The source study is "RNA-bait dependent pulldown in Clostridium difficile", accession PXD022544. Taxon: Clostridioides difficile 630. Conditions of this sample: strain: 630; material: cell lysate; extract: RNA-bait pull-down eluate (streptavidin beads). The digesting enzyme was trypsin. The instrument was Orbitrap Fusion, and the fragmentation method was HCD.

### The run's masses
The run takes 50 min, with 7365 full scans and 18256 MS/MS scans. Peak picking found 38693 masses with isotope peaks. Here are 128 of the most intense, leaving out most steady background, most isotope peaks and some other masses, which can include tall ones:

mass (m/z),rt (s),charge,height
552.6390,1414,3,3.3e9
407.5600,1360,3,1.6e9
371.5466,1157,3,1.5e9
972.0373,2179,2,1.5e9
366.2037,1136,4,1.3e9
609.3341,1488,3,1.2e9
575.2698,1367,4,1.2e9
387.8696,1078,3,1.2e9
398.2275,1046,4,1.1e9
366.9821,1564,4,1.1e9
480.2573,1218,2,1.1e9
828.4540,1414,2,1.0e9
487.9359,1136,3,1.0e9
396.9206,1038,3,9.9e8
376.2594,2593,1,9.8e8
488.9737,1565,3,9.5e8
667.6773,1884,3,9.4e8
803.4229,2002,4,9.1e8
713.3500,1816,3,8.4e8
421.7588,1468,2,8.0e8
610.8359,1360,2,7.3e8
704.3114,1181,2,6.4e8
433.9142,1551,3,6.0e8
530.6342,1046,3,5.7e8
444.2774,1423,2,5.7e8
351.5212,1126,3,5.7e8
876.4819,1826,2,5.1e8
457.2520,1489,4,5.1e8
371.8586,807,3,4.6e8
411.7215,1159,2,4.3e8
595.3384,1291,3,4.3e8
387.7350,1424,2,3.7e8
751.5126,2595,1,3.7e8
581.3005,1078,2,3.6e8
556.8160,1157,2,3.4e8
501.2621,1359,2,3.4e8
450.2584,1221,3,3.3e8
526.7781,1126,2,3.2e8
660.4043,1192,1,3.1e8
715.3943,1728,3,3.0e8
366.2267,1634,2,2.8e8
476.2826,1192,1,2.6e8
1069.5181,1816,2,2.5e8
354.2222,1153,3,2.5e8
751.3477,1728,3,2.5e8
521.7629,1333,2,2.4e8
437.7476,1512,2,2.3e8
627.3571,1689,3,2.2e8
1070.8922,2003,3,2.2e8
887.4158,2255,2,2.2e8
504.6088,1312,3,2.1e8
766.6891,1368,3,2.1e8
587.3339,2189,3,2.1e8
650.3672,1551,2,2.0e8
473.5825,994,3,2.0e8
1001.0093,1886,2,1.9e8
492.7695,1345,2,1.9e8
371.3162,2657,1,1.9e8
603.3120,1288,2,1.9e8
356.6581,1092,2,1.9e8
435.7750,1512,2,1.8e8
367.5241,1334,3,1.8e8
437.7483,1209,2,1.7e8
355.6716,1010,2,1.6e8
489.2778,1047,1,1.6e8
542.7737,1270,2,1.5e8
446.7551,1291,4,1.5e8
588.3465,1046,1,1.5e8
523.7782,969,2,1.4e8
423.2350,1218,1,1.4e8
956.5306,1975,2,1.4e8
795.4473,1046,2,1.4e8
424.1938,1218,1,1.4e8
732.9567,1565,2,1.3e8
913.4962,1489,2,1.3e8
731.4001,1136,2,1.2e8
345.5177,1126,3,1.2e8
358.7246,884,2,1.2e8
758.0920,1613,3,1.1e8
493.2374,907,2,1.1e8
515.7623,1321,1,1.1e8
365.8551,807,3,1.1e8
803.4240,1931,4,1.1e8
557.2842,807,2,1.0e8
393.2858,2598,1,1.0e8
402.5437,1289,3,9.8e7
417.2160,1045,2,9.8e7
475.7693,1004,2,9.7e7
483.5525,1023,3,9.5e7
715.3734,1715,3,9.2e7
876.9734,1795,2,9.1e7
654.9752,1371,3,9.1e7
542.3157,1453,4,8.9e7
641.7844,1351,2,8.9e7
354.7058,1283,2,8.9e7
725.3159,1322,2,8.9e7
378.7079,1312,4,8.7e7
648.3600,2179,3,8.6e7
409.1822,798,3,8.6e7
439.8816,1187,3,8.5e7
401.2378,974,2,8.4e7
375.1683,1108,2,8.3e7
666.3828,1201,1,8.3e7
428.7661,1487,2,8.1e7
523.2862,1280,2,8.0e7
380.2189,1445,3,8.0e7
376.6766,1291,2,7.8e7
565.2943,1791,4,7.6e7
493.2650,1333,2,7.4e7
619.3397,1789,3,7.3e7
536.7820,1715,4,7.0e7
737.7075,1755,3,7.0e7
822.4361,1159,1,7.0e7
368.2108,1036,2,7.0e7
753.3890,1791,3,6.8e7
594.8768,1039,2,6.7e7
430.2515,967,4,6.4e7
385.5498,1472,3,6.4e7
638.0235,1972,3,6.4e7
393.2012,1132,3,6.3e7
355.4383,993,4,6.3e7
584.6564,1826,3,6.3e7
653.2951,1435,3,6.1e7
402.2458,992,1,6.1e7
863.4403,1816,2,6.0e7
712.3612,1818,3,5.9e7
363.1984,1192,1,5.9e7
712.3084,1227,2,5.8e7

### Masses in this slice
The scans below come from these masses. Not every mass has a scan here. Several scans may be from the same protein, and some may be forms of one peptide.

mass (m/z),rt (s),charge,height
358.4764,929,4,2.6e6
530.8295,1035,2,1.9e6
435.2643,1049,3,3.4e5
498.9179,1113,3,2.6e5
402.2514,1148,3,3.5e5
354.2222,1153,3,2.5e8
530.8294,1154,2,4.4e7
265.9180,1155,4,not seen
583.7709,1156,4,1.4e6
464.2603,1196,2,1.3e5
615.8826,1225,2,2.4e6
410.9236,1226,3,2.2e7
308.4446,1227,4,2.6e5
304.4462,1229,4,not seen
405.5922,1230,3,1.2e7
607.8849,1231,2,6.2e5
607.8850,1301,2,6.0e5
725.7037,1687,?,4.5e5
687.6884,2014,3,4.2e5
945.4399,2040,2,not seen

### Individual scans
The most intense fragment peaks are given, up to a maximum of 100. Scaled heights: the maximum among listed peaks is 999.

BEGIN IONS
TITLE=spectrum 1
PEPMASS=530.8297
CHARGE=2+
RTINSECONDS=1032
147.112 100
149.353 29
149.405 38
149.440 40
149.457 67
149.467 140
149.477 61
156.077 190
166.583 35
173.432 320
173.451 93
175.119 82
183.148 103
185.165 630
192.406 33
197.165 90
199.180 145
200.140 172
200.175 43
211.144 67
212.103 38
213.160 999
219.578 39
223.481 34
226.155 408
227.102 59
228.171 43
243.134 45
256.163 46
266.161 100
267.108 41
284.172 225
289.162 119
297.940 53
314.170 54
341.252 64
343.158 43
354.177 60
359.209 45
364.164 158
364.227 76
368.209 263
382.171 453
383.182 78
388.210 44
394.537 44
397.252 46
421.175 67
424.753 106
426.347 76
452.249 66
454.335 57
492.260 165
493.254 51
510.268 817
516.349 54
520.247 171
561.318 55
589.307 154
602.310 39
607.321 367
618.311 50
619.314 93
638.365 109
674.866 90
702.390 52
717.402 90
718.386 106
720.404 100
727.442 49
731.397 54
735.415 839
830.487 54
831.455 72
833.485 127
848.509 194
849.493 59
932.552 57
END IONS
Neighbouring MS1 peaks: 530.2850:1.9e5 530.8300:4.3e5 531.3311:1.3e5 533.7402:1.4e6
Peptide candidates: {"VLLPKPEHK": "confident, 99%"}
Source protein: Polyribonucleotide nucleotidyltransferase (pnp, Q18BI4)
Labelled peaks: 147.11 y1; 284.17 y2; 510.27 y4; 638.37 y5; 735.42 y6; 368.21 y6²⁺; 424.75 y7²⁺; 213.16 b2; 266.16 y2-H2O; 492.26 y4-H2O; 717.40 y6-H2O; 718.39 y6-NH3; 359.21 y6-H2O²⁺; 830.49 y7-H2O; 185.17 a2; 183.15 int(LP-CO); 211.14 int(LP); 226.16 int(PK); 227.10 int(PE); 267.11 int(EH); 364.16 int(PEH); 452.25 int(PKPE); 589.31 int(PKPEH)

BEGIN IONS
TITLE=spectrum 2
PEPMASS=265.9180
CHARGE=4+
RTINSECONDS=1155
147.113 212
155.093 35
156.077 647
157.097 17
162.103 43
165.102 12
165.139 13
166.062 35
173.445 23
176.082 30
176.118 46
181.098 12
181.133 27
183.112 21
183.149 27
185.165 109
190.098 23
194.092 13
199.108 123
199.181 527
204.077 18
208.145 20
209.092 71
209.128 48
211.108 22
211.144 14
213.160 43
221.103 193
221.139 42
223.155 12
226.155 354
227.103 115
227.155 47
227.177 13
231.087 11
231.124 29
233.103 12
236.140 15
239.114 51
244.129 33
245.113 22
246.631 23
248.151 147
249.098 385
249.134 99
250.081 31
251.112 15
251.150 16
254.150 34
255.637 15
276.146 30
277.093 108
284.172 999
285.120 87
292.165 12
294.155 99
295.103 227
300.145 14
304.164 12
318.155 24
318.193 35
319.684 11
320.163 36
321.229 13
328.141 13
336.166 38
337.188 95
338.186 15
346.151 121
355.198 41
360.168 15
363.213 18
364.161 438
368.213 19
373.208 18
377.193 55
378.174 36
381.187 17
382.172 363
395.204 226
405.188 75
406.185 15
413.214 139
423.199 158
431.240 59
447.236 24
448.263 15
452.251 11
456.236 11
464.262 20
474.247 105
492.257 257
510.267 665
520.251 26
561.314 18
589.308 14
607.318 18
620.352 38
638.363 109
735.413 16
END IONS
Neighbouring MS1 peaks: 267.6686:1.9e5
The same neutral mass as scan 1, at another charge, but 2 min later. Shared peaks include scan 1's b2, y1, y2, y4, y5, y6 and y6²⁺.
Peptide candidates: {"VLLPKPEHK": "confident, 99%"}
Source protein: Polyribonucleotide nucleotidyltransferase (pnp, Q18BI4)
Labelled peaks: 147.11 y1; 284.17 y2; 413.21 y3; 510.27 y4; 255.64 y4²⁺; 638.36 y5; 319.68 y5²⁺; 735.41 y6; 368.21 y6²⁺; 213.16 b2; 395.20 y3-H2O; 492.26 y4-H2O; 246.63 y4-H2O²⁺; 620.35 y5-H2O; 185.17 a2; 337.19 int(KPE-H2O); 346.15 int(PEH-H2O); 355.20 int(KPE); 364.16 int(PEH); 452.25 int(PKPE); 589.31 int(PKPEH)

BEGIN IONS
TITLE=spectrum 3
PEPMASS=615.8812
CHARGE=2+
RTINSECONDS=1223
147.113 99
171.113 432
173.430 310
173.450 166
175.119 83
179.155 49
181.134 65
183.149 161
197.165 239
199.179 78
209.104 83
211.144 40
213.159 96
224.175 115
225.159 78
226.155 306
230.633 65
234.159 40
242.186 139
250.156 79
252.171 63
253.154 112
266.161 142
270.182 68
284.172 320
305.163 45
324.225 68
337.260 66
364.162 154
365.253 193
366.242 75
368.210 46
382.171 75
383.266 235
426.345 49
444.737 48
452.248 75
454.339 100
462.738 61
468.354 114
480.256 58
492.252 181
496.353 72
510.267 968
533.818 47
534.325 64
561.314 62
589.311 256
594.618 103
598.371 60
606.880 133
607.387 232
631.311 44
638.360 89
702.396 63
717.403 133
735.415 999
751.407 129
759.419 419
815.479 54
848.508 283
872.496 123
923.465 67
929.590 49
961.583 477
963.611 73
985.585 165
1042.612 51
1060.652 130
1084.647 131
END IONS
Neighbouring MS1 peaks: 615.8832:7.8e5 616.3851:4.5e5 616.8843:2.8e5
Relative to scan 1, the neutral mass is about 170.10 Da heavier. Recurring here: that scan's y1, y2, y4, y5, y6 and y6²⁺. Shifted by that mass: that scan's b2 to 383.27 (b3 here).
Peptide candidates: {"(+42.01)-KVLLPKPEHK": "fairly confident, 90%"}
Source protein: Polyribonucleotide nucleotidyltransferase (pnp, Q18BI4)
Labelled peaks: 147.11 y1; 284.17 y2; 510.27 y4; 638.36 y5; 735.42 y6; 368.21 y6²⁺; 961.58 y8; 1060.65 y9; 171.11 b1; 270.18 b2; 383.27 b3; 496.35 b4; 1084.65 b9; 266.16 y2-H2O; 492.25 y4-H2O; 717.40 y6-H2O; 252.17 b2-H2O; 253.15 b2-NH3; 365.25 b3-H2O; 366.24 b3-NH3; 929.59 b8-H2O; 242.19 a2; 468.35 a4; 606.88 prec-H2O²⁺; 183.15 int(LP-CO); 211.14 int(LP); 213.16 int(VL); 226.16 int(PK); 364.16 int(PEH); 452.25 int(PKPE); 589.31 int(PKPEH)

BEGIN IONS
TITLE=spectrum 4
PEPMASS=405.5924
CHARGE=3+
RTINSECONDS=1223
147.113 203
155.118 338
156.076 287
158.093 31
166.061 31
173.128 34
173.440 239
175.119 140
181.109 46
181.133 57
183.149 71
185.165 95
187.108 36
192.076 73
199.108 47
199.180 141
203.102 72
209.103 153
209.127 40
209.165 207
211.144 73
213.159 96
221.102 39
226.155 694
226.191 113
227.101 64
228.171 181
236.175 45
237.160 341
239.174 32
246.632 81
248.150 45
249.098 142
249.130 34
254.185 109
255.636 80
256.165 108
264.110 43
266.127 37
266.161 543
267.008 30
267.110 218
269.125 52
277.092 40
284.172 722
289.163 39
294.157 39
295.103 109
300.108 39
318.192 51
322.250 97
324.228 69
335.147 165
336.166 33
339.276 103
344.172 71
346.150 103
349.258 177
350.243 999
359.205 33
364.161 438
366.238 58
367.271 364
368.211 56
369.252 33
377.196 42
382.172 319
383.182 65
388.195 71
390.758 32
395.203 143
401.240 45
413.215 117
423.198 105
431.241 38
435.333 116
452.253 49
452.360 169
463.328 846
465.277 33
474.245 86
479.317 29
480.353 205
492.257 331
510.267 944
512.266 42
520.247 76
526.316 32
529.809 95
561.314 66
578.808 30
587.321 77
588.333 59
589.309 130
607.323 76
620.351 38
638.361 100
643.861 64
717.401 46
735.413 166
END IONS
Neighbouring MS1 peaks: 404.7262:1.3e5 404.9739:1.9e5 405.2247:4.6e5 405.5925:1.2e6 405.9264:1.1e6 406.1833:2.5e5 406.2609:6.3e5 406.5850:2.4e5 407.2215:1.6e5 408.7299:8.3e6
Relative to scan 3, the neutral mass is about 15.99 Da lighter. Recurring here: scan 3's y1, y2, y4, y5, y6 and y6²⁺. Moved by the same mass: scan 3's b1 to 155.12, b2 to 254.19, b3 to 367.27, b4 to 480.35.
Peptide candidates: {"(+26.02)-KVLLPKPEHK": "fairly confident, 90%"}
Source protein: Polyribonucleotide nucleotidyltransferase (pnp, Q18BI4)
Labelled peaks: 147.11 y1; 284.17 y2; 413.22 y3; 510.27 y4; 255.64 y4²⁺; 638.36 y5; 735.41 y6; 368.21 y6²⁺; 155.12 b1; 254.19 b2; 367.27 b3; 480.35 b4; 266.16 y2-H2O; 395.20 y3-H2O; 492.26 y4-H2O; 246.63 y4-H2O²⁺; 620.35 y5-H2O; 717.40 y6-H2O; 359.21 y6-H2O²⁺; 236.18 b2-H2O; 237.16 b2-NH3; 349.26 b3-H2O; 350.24 b3-NH3; 463.33 b4-NH3; 526.32 b9-NH3²⁺; 226.19 a2; 339.28 a3; 452.36 a4; 183.15 int(LP-CO); 185.17 int(VL-CO); 199.11 int(PE-CO); 211.14 int(LP); 213.16 int(VL); 226.16 int(PK); 227.10 int(PE); 249.10 int(EH-H2O); 267.11 int(EH); 324.23 int(LLP); 346.15 int(PEH-H2O); 364.16 int(PEH); 452.25 int(PKPE); 589.31 int(PKPEH)

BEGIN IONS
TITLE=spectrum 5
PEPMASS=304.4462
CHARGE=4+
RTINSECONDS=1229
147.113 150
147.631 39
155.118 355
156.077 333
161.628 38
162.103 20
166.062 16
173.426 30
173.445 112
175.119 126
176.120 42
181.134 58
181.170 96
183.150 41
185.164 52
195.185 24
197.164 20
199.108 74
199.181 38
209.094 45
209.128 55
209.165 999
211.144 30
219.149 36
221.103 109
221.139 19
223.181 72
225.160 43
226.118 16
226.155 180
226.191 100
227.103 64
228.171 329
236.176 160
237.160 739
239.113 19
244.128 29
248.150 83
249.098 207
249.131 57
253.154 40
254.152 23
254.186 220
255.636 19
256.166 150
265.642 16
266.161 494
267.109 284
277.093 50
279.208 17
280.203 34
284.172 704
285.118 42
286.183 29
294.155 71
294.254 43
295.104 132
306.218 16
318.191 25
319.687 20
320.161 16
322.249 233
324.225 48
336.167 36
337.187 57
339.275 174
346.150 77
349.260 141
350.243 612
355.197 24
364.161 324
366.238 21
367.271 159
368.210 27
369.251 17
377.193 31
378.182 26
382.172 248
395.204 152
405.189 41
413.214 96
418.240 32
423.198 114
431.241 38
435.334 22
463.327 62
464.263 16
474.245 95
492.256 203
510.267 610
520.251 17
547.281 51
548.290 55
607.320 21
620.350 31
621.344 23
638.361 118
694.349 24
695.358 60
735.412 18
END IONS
The same neutral mass as scan 4, at another charge and at about the same time. Recurring here: that scan's y1, y2, y3, y4, y4²⁺, y5, y6 and y6²⁺.
Peptide candidates: {"(+26.02)-KVLLPKPEHK": "fairly confident, 90%"}
Source protein: Polyribonucleotide nucleotidyltransferase (pnp, Q18BI4)
Labelled peaks: 147.11 y1; 284.17 y2; 413.21 y3; 510.27 y4; 255.64 y4²⁺; 638.36 y5; 319.69 y5²⁺; 735.41 y6; 368.21 y6²⁺; 155.12 b1; 254.19 b2; 367.27 b3; 266.16 y2-H2O; 395.20 y3-H2O; 492.26 y4-H2O; 620.35 y5-H2O; 236.18 b2-H2O; 237.16 b2-NH3; 349.26 b3-H2O; 350.24 b3-NH3; 463.33 b4-NH3; 280.20 b5-H2O²⁺; 226.19 a2; 339.28 a3; 183.15 int(LP-CO); 199.11 int(PE-CO); 209.09 int(PE-H2O); 211.14 int(LP); 226.16 int(PK); 227.10 int(PE); 239.11 int(EH-CO); 249.10 int(EH-H2O); 267.11 int(EH); 337.19 int(KPE-H2O); 346.15 int(PEH-H2O); 355.20 int(KPE); 364.16 int(PEH)

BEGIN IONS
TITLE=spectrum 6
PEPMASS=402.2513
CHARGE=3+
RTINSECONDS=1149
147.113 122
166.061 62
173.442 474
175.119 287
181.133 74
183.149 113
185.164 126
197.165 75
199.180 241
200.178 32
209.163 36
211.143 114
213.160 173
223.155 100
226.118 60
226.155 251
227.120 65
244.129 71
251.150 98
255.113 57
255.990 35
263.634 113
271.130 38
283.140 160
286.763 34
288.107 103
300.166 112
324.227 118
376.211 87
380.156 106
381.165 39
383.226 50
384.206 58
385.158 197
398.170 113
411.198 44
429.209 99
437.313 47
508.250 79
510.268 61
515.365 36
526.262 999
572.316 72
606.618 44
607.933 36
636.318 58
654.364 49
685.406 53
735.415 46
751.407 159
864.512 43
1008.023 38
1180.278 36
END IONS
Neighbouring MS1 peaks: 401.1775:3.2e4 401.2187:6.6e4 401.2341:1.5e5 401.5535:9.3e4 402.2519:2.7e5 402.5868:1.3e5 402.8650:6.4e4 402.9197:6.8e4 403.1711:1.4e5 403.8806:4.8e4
Peptide candidates: {"KVLLPKPEH(+15.99)K": "fairly confident, 90%"}
Source protein: Polyribonucleotide nucleotidyltransferase (pnp, Q18BI4)
Labelled peaks: 147.11 y1; 300.17 y2; 429.21 y3; 526.26 y4; 263.63 y4²⁺; 751.41 y6; 376.21 y6²⁺; 283.14 y2-NH3; 411.20 y3-H2O; 508.25 y4-H2O; 211.14 b2-NH3; 324.23 b3-NH3; 437.31 b4-NH3; 200.18 a2; 380.16 int(PEH(+15.99))

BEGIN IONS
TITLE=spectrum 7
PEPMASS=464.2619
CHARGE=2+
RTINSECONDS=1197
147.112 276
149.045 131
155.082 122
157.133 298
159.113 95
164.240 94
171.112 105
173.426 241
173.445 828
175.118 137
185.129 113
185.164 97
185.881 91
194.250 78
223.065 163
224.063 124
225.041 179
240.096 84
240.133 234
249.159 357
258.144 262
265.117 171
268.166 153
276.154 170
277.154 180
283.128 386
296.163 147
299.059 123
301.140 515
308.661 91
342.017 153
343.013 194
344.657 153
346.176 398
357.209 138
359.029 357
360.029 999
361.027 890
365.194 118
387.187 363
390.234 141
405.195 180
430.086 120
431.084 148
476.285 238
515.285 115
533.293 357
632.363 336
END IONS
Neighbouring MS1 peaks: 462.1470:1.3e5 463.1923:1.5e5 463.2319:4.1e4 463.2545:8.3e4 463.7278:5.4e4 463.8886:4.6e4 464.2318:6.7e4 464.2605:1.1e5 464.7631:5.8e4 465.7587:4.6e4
Peptide candidates: {"(-17.03)-QAIVKEEK": "confident, 99%"}
Source protein: Indolepyruvate oxidoreductase subunit IorA (iorA, Q181W5)
Labelled peaks: 147.11 y1; 276.15 y2; 405.20 y3; 533.29 y4; 632.36 y5; 296.16 b3; 258.14 y2-H2O; 387.19 y3-H2O; 515.29 y4-H2O; 155.08 a2; 268.17 a3

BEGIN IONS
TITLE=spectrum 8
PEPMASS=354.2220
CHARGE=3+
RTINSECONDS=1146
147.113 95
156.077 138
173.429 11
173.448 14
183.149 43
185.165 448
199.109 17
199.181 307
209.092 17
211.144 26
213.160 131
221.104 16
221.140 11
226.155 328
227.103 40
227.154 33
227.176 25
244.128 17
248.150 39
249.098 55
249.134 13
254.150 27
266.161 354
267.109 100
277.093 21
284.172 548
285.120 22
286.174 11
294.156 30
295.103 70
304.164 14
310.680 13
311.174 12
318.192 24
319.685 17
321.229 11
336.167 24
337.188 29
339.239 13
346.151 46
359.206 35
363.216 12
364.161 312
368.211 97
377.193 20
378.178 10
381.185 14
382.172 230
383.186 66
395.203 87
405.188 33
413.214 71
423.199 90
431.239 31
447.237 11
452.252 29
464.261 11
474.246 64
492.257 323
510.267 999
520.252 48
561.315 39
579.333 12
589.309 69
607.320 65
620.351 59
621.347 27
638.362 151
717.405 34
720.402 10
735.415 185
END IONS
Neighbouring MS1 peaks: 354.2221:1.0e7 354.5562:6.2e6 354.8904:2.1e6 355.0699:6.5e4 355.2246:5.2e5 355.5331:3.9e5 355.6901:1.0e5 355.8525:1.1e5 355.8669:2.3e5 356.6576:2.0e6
The same neutral mass as scan 1, at another charge, but 2 min later. The peaks in common include scan 1's b2, y1, y2, y4, y5, y6 and y6²⁺.
Peptide candidates: {"VLLPKPEHK": "confident, 99%"}
Source protein: Polyribonucleotide nucleotidyltransferase (pnp, Q18BI4)
Labelled peaks: 147.11 y1; 284.17 y2; 413.21 y3; 510.27 y4; 638.36 y5; 319.69 y5²⁺; 735.42 y6; 368.21 y6²⁺; 213.16 b2; 266.16 y2-H2O; 395.20 y3-H2O; 492.26 y4-H2O; 620.35 y5-H2O; 310.68 y5-H2O²⁺; 311.17 y5-NH3²⁺; 717.41 y6-H2O; 359.21 y6-H2O²⁺; 185.17 a2; 183.15 int(LP-CO); 199.11 int(PE-CO); 199.18 int(LL-CO); 209.09 int(PE-H2O); 211.14 int(LP); 226.16 int(PK); 227.10 int(PE); 227.18 int(LL); 249.10 int(EH-H2O); 267.11 int(EH); 339.24 int(LPK); 346.15 int(PEH-H2O); 364.16 int(PEH); 452.25 int(PKPE); 589.31 int(PKPEH)

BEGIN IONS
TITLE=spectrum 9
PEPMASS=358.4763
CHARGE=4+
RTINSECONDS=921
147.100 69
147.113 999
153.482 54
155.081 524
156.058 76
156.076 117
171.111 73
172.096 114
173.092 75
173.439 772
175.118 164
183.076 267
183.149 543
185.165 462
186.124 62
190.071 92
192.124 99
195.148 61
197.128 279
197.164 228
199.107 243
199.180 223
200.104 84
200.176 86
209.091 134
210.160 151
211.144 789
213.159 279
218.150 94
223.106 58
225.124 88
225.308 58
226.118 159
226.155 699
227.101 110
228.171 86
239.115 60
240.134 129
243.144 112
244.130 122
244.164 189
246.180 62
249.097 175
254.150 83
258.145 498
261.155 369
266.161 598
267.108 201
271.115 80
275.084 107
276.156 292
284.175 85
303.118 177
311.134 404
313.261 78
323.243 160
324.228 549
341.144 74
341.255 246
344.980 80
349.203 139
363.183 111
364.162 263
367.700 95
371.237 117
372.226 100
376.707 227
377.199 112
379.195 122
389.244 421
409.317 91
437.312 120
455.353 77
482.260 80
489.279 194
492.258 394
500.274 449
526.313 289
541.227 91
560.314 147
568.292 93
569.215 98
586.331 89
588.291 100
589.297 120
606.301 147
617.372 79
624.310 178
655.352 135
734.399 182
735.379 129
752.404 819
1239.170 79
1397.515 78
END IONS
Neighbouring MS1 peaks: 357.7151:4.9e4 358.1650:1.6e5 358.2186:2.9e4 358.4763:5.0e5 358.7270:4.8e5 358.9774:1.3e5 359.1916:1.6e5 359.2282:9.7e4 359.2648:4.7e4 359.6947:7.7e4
Relative to scan 6, this peptide measures about 226.14 Da heavier. Recurring here: scan 6's y1. Moved by the same mass, divided by the ion's charge: that scan's y2 to 526.31 (y4 here), y3 to 655.35 (y5 here), y4 to 752.40 (y6 here), y4²⁺ to 376.71 (y6²⁺ here), y6²⁺ to 489.28 (y8²⁺ here).
Peptide candidates: {"KVLLPKPEHKNK": "confident, 99%"}
Source protein: Polyribonucleotide nucleotidyltransferase (pnp, Q18BI4)
Labelled peaks: 147.11 y1; 261.16 y2; 526.31 y4; 655.35 y5; 752.40 y6; 376.71 y6²⁺; 489.28 y8²⁺; 228.17 b2; 341.26 b3; 243.14 y2-H2O; 244.13 y2-NH3; 371.24 y3-H2O; 372.23 y3-NH3; 734.40 y6-H2O; 735.38 y6-NH3; 367.70 y6-H2O²⁺; 210.16 b2-H2O; 211.14 b2-NH3; 323.24 b3-H2O; 324.23 b3-NH3; 437.31 b4-NH3; 200.18 a2; 313.26 a3; 364.16 int(PEH); 492.26 int(KPEH); 606.30 int(PEHKN)

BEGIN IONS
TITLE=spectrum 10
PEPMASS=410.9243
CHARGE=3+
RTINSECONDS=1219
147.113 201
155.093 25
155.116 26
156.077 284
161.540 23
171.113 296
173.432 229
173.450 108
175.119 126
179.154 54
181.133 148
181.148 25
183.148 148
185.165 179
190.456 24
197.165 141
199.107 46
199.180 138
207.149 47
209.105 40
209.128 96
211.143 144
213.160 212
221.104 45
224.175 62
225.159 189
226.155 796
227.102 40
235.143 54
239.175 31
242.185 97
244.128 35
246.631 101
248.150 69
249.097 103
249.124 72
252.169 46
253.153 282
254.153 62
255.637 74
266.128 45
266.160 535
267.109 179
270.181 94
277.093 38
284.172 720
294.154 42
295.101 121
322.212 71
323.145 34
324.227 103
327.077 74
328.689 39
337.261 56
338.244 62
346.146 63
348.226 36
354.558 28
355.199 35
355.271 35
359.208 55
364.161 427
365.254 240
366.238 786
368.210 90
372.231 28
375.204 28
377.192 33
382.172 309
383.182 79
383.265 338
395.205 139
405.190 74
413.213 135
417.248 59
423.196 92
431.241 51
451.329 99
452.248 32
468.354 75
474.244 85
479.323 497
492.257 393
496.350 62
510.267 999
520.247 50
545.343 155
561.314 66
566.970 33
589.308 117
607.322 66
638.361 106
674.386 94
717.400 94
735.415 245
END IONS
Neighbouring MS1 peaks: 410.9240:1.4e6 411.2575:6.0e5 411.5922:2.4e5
The same neutral mass as scan 3, at another charge and at about the same time. Recurring here: scan 3's b3, b4, y1, y2, y4, y5, y6 and y6²⁺.
Peptide candidates: {"(+42.01)-KVLLPKPEHK": "fairly confident, 90%"}
Source protein: Polyribonucleotide nucleotidyltransferase (pnp, Q18BI4)
Labelled peaks: 147.11 y1; 284.17 y2; 413.21 y3; 510.27 y4; 255.64 y4²⁺; 638.36 y5; 735.42 y6; 368.21 y6²⁺; 171.11 b1; 270.18 b2; 383.27 b3; 496.35 b4; 266.16 y2-H2O; 395.21 y3-H2O; 492.26 y4-H2O; 246.63 y4-H2O²⁺; 717.40 y6-H2O; 359.21 y6-H2O²⁺; 252.17 b2-H2O; 253.15 b2-NH3; 365.25 b3-H2O; 366.24 b3-NH3; 479.32 b4-NH3; 242.19 a2; 355.27 a3; 468.35 a4; 183.15 int(LP-CO); 185.17 int(VL-CO); 199.11 int(PE-CO); 211.14 int(LP); 213.16 int(VL); 226.16 int(PK); 227.10 int(PE); 249.10 int(EH-H2O); 267.11 int(EH); 324.23 int(LLP); 355.20 int(KPE); 364.16 int(PEH); 452.25 int(PKPE); 589.31 int(PKPEH)

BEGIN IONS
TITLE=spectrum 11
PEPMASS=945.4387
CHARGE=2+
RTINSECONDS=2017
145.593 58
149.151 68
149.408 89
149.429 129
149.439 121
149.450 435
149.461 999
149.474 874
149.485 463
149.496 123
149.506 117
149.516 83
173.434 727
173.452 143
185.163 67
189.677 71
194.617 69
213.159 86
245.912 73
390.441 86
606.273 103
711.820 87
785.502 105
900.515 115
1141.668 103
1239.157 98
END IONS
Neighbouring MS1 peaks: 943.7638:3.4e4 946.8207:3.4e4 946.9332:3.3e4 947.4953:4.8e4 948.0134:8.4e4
Peptide candidates: no reliable match

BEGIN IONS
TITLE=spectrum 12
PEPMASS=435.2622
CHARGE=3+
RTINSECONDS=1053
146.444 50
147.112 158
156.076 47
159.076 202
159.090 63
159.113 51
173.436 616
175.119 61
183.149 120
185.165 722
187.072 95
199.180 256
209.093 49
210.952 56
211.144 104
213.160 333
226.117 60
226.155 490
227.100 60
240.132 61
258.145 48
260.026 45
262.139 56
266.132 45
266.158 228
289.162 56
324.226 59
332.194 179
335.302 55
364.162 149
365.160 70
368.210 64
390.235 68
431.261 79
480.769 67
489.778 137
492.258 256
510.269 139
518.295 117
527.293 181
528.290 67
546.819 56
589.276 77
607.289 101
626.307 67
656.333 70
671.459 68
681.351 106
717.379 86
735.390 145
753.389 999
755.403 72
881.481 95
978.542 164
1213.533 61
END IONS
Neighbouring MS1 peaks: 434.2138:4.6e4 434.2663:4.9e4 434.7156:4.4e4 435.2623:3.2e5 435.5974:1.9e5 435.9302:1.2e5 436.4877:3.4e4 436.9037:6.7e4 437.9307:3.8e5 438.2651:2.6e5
Relative to scan 1, the neutral mass is about 243.12 Da heavier. Recurring here: scan 1's b2 and y1. Shifted by that mass, divided by the ion's charge: that scan's y2 to 527.29 (y4 here), y4 to 753.39 (y6 here), y5 to 881.48 (y7 here), y6 to 978.54 (y8 here), y6²⁺ to 489.78 (y8²⁺ here).
Peptide candidates: {"VLLPKPEHKN(+0.98)K": "confident, 99%"}
Source protein: Polyribonucleotide nucleotidyltransferase (pnp, Q18BI4)
Labelled peaks: 147.11 y1; 262.14 y2; 390.24 y3; 527.29 y4; 656.33 y5; 753.39 y6; 881.48 y7; 978.54 y8; 489.78 y8²⁺; 213.16 b2; 510.27 y4-NH3; 480.77 y8-H2O²⁺; 185.17 a2; 183.15 int(LP-CO); 211.14 int(LP); 226.16 int(PK); 324.23 int(LLP); 364.16 int(PEH); 492.26 int(KPEH)

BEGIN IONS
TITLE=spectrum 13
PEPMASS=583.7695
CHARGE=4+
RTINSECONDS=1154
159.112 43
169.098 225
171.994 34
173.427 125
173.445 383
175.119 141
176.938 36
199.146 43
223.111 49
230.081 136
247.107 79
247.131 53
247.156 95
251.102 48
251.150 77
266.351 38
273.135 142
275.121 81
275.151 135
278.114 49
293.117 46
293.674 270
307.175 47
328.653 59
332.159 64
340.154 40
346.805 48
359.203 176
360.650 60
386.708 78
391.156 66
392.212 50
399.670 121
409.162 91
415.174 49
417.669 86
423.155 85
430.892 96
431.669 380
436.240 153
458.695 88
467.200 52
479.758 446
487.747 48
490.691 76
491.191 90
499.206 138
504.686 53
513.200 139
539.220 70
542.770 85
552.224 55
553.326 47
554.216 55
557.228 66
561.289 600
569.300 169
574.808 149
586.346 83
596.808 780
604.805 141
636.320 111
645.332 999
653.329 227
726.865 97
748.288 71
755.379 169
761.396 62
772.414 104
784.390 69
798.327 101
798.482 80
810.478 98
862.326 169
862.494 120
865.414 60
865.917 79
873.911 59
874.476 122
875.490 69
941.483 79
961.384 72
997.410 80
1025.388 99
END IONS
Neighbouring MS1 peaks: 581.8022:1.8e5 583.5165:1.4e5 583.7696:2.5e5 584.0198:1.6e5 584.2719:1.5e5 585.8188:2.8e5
Peptide candidates: no peptide assigned

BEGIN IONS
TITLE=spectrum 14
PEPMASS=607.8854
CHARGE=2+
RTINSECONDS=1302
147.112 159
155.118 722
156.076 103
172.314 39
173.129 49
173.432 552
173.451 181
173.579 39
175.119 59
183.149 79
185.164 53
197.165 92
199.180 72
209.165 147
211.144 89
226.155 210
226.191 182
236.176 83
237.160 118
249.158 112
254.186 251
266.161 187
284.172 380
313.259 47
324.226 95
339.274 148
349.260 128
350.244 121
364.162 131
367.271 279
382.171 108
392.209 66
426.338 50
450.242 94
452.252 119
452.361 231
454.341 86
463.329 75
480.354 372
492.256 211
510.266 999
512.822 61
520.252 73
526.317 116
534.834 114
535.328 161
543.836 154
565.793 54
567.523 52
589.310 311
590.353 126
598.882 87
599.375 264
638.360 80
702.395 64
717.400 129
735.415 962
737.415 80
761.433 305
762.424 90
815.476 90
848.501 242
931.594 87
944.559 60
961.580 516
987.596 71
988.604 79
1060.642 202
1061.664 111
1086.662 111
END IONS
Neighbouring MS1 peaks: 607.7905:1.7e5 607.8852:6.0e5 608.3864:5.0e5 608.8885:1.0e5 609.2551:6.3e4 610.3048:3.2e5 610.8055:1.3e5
The same neutral mass as scan 5, at another charge. Shared peaks include that scan's b1, b2, b3, y1, y2, y4, y5 and y6.
Peptide candidates: {"(+26.02)-KVLLPKPEHK": "fairly confident, 90%"}
Source protein: Polyribonucleotide nucleotidyltransferase (pnp, Q18BI4)
Labelled peaks: 147.11 y1; 284.17 y2; 510.27 y4; 638.36 y5; 735.42 y6; 848.50 y7; 961.58 y8; 1060.64 y9; 155.12 b1; 254.19 b2; 367.27 b3; 480.35 b4; 931.59 b8; 534.83 b9²⁺; 266.16 y2-H2O; 492.26 y4-H2O; 717.40 y6-H2O; 944.56 y8-NH3; 236.18 b2-H2O; 237.16 b2-NH3; 349.26 b3-H2O; 350.24 b3-NH3; 463.33 b4-NH3; 526.32 b9-NH3²⁺; 226.19 a2; 339.27 a3; 452.36 a4; 598.88 prec-H2O²⁺; 599.38 prec-NH3²⁺; 183.15 int(LP-CO); 211.14 int(LP); 226.16 int(PK); 324.23 int(LLP); 364.16 int(PEH); 452.25 int(PKPE); 589.31 int(PKPEH)

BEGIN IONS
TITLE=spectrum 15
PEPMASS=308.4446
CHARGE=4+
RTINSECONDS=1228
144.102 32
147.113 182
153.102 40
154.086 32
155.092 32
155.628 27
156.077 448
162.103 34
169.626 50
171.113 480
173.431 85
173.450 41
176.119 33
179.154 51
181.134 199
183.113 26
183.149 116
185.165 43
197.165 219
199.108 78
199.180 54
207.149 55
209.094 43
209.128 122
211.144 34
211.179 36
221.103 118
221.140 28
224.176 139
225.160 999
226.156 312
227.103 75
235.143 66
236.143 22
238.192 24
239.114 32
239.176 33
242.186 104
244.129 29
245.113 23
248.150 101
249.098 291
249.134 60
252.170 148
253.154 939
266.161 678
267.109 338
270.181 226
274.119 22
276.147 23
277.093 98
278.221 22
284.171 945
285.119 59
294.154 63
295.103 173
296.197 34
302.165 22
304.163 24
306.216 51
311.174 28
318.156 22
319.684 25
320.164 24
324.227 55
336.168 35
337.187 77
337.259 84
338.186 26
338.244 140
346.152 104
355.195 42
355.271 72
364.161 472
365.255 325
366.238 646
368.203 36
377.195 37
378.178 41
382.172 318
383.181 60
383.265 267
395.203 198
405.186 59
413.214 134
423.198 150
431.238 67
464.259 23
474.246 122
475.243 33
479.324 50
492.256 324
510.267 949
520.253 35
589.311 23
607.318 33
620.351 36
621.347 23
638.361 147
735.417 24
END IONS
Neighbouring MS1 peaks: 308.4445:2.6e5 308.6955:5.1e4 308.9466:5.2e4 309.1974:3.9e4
Same neutral mass as scan 3, at another charge and at about the same time. Shared peaks include that scan's b1, b2, b3, y1, y2, y4, y5 and y6.
Peptide candidates: {"(+42.01)-KVLLPKPEHK": "fairly confident, 90%"}
Source protein: Polyribonucleotide nucleotidyltransferase (pnp, Q18BI4)
Labelled peaks: 147.11 y1; 284.17 y2; 413.21 y3; 510.27 y4; 638.36 y5; 319.68 y5²⁺; 735.42 y6; 171.11 b1; 270.18 b2; 383.27 b3; 266.16 y2-H2O; 395.20 y3-H2O; 492.26 y4-H2O; 620.35 y5-H2O; 311.17 y5-NH3²⁺; 252.17 b2-H2O; 253.15 b2-NH3; 365.26 b3-H2O; 366.24 b3-NH3; 479.32 b4-NH3; 242.19 a2; 355.27 a3; 183.15 int(LP-CO); 199.11 int(PE-CO); 209.09 int(PE-H2O); 211.14 int(LP); 226.16 int(PK); 227.10 int(PE); 239.11 int(EH-CO); 249.10 int(EH-H2O); 267.11 int(EH); 324.23 int(LLP); 337.19 int(KPE-H2O); 346.15 int(PEH-H2O); 355.20 int(KPE); 364.16 int(PEH); 589.31 int(PKPEH)

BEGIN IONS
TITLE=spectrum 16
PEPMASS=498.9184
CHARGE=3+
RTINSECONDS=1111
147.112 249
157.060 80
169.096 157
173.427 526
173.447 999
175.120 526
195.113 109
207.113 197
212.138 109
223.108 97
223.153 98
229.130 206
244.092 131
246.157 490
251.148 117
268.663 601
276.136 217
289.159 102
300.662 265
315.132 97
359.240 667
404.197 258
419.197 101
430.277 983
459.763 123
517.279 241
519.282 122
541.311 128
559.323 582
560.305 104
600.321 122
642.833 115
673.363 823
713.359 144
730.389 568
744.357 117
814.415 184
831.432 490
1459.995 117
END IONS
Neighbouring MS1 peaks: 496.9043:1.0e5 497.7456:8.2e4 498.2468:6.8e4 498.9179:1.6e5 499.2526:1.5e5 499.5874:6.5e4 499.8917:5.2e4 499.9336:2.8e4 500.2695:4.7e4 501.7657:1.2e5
Peptide candidates: {"M(+15.99)KQLM(+15.99)TGNEAIAR": "confident, 99%"}
Source protein: Indolepyruvate oxidoreductase subunit IorA (iorA, Q181W5)
Labelled peaks: 175.12 y1; 246.16 y2; 359.24 y3; 430.28 y4; 559.32 y5; 673.36 y6; 730.39 y7; 831.43 y8; 276.14 b2; 404.20 b3; 517.28 b4; 229.13 y2-NH3; 541.31 y5-H2O; 713.36 y7-NH3; 814.42 y8-NH3; 212.14 b2-CH4SO; 600.32 b5-CH4SO; 244.09 int(NE); 315.13 int(NEA); 419.20 int(LM(+15.99)TG)

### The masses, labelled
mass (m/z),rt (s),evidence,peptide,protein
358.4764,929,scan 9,KVLLPKPEHKNK,pnp
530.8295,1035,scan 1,VLLPKPEHK,pnp
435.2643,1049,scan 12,VLLPKPEHKN(+0.98)K,pnp
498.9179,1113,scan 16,M(+15.99)KQLM(+15.99)TGNEAIAR,iorA
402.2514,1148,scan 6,KVLLPKPEH(+15.99)K,pnp
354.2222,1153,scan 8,VLLPKPEHK,pnp
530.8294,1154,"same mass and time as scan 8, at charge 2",VLLPKPEHK,pnp
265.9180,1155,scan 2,VLLPKPEHK,pnp
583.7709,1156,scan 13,not assigned,-
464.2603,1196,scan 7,(-17.03)-QAIVKEEK,iorA
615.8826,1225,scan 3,(+42.01)-KVLLPKPEHK,pnp
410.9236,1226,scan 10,(+42.01)-KVLLPKPEHK,pnp
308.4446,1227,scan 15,(+42.01)-KVLLPKPEHK,pnp
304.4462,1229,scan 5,(+26.02)-KVLLPKPEHK,pnp
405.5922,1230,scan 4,(+26.02)-KVLLPKPEHK,pnp
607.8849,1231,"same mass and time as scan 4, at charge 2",(+26.02)-KVLLPKPEHK,pnp
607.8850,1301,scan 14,(+26.02)-KVLLPKPEHK,pnp
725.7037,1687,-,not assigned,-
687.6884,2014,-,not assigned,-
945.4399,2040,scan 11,not assigned,-

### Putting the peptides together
- Scans 1, 2, 3, 4, 5, 6, 8, 9, 10, 12, 14 and 15: 4 peptides of Polyribonucleotide nucleotidyltransferase (pnp, Q18BI4). These scans cover residues 692-703 of its 703 residues.
- Scans 7 and 16: 2 peptides of Indolepyruvate oxidoreductase subunit IorA (iorA, Q181W5). These scans cover residues 1-13 and 588-595 of its 595 residues.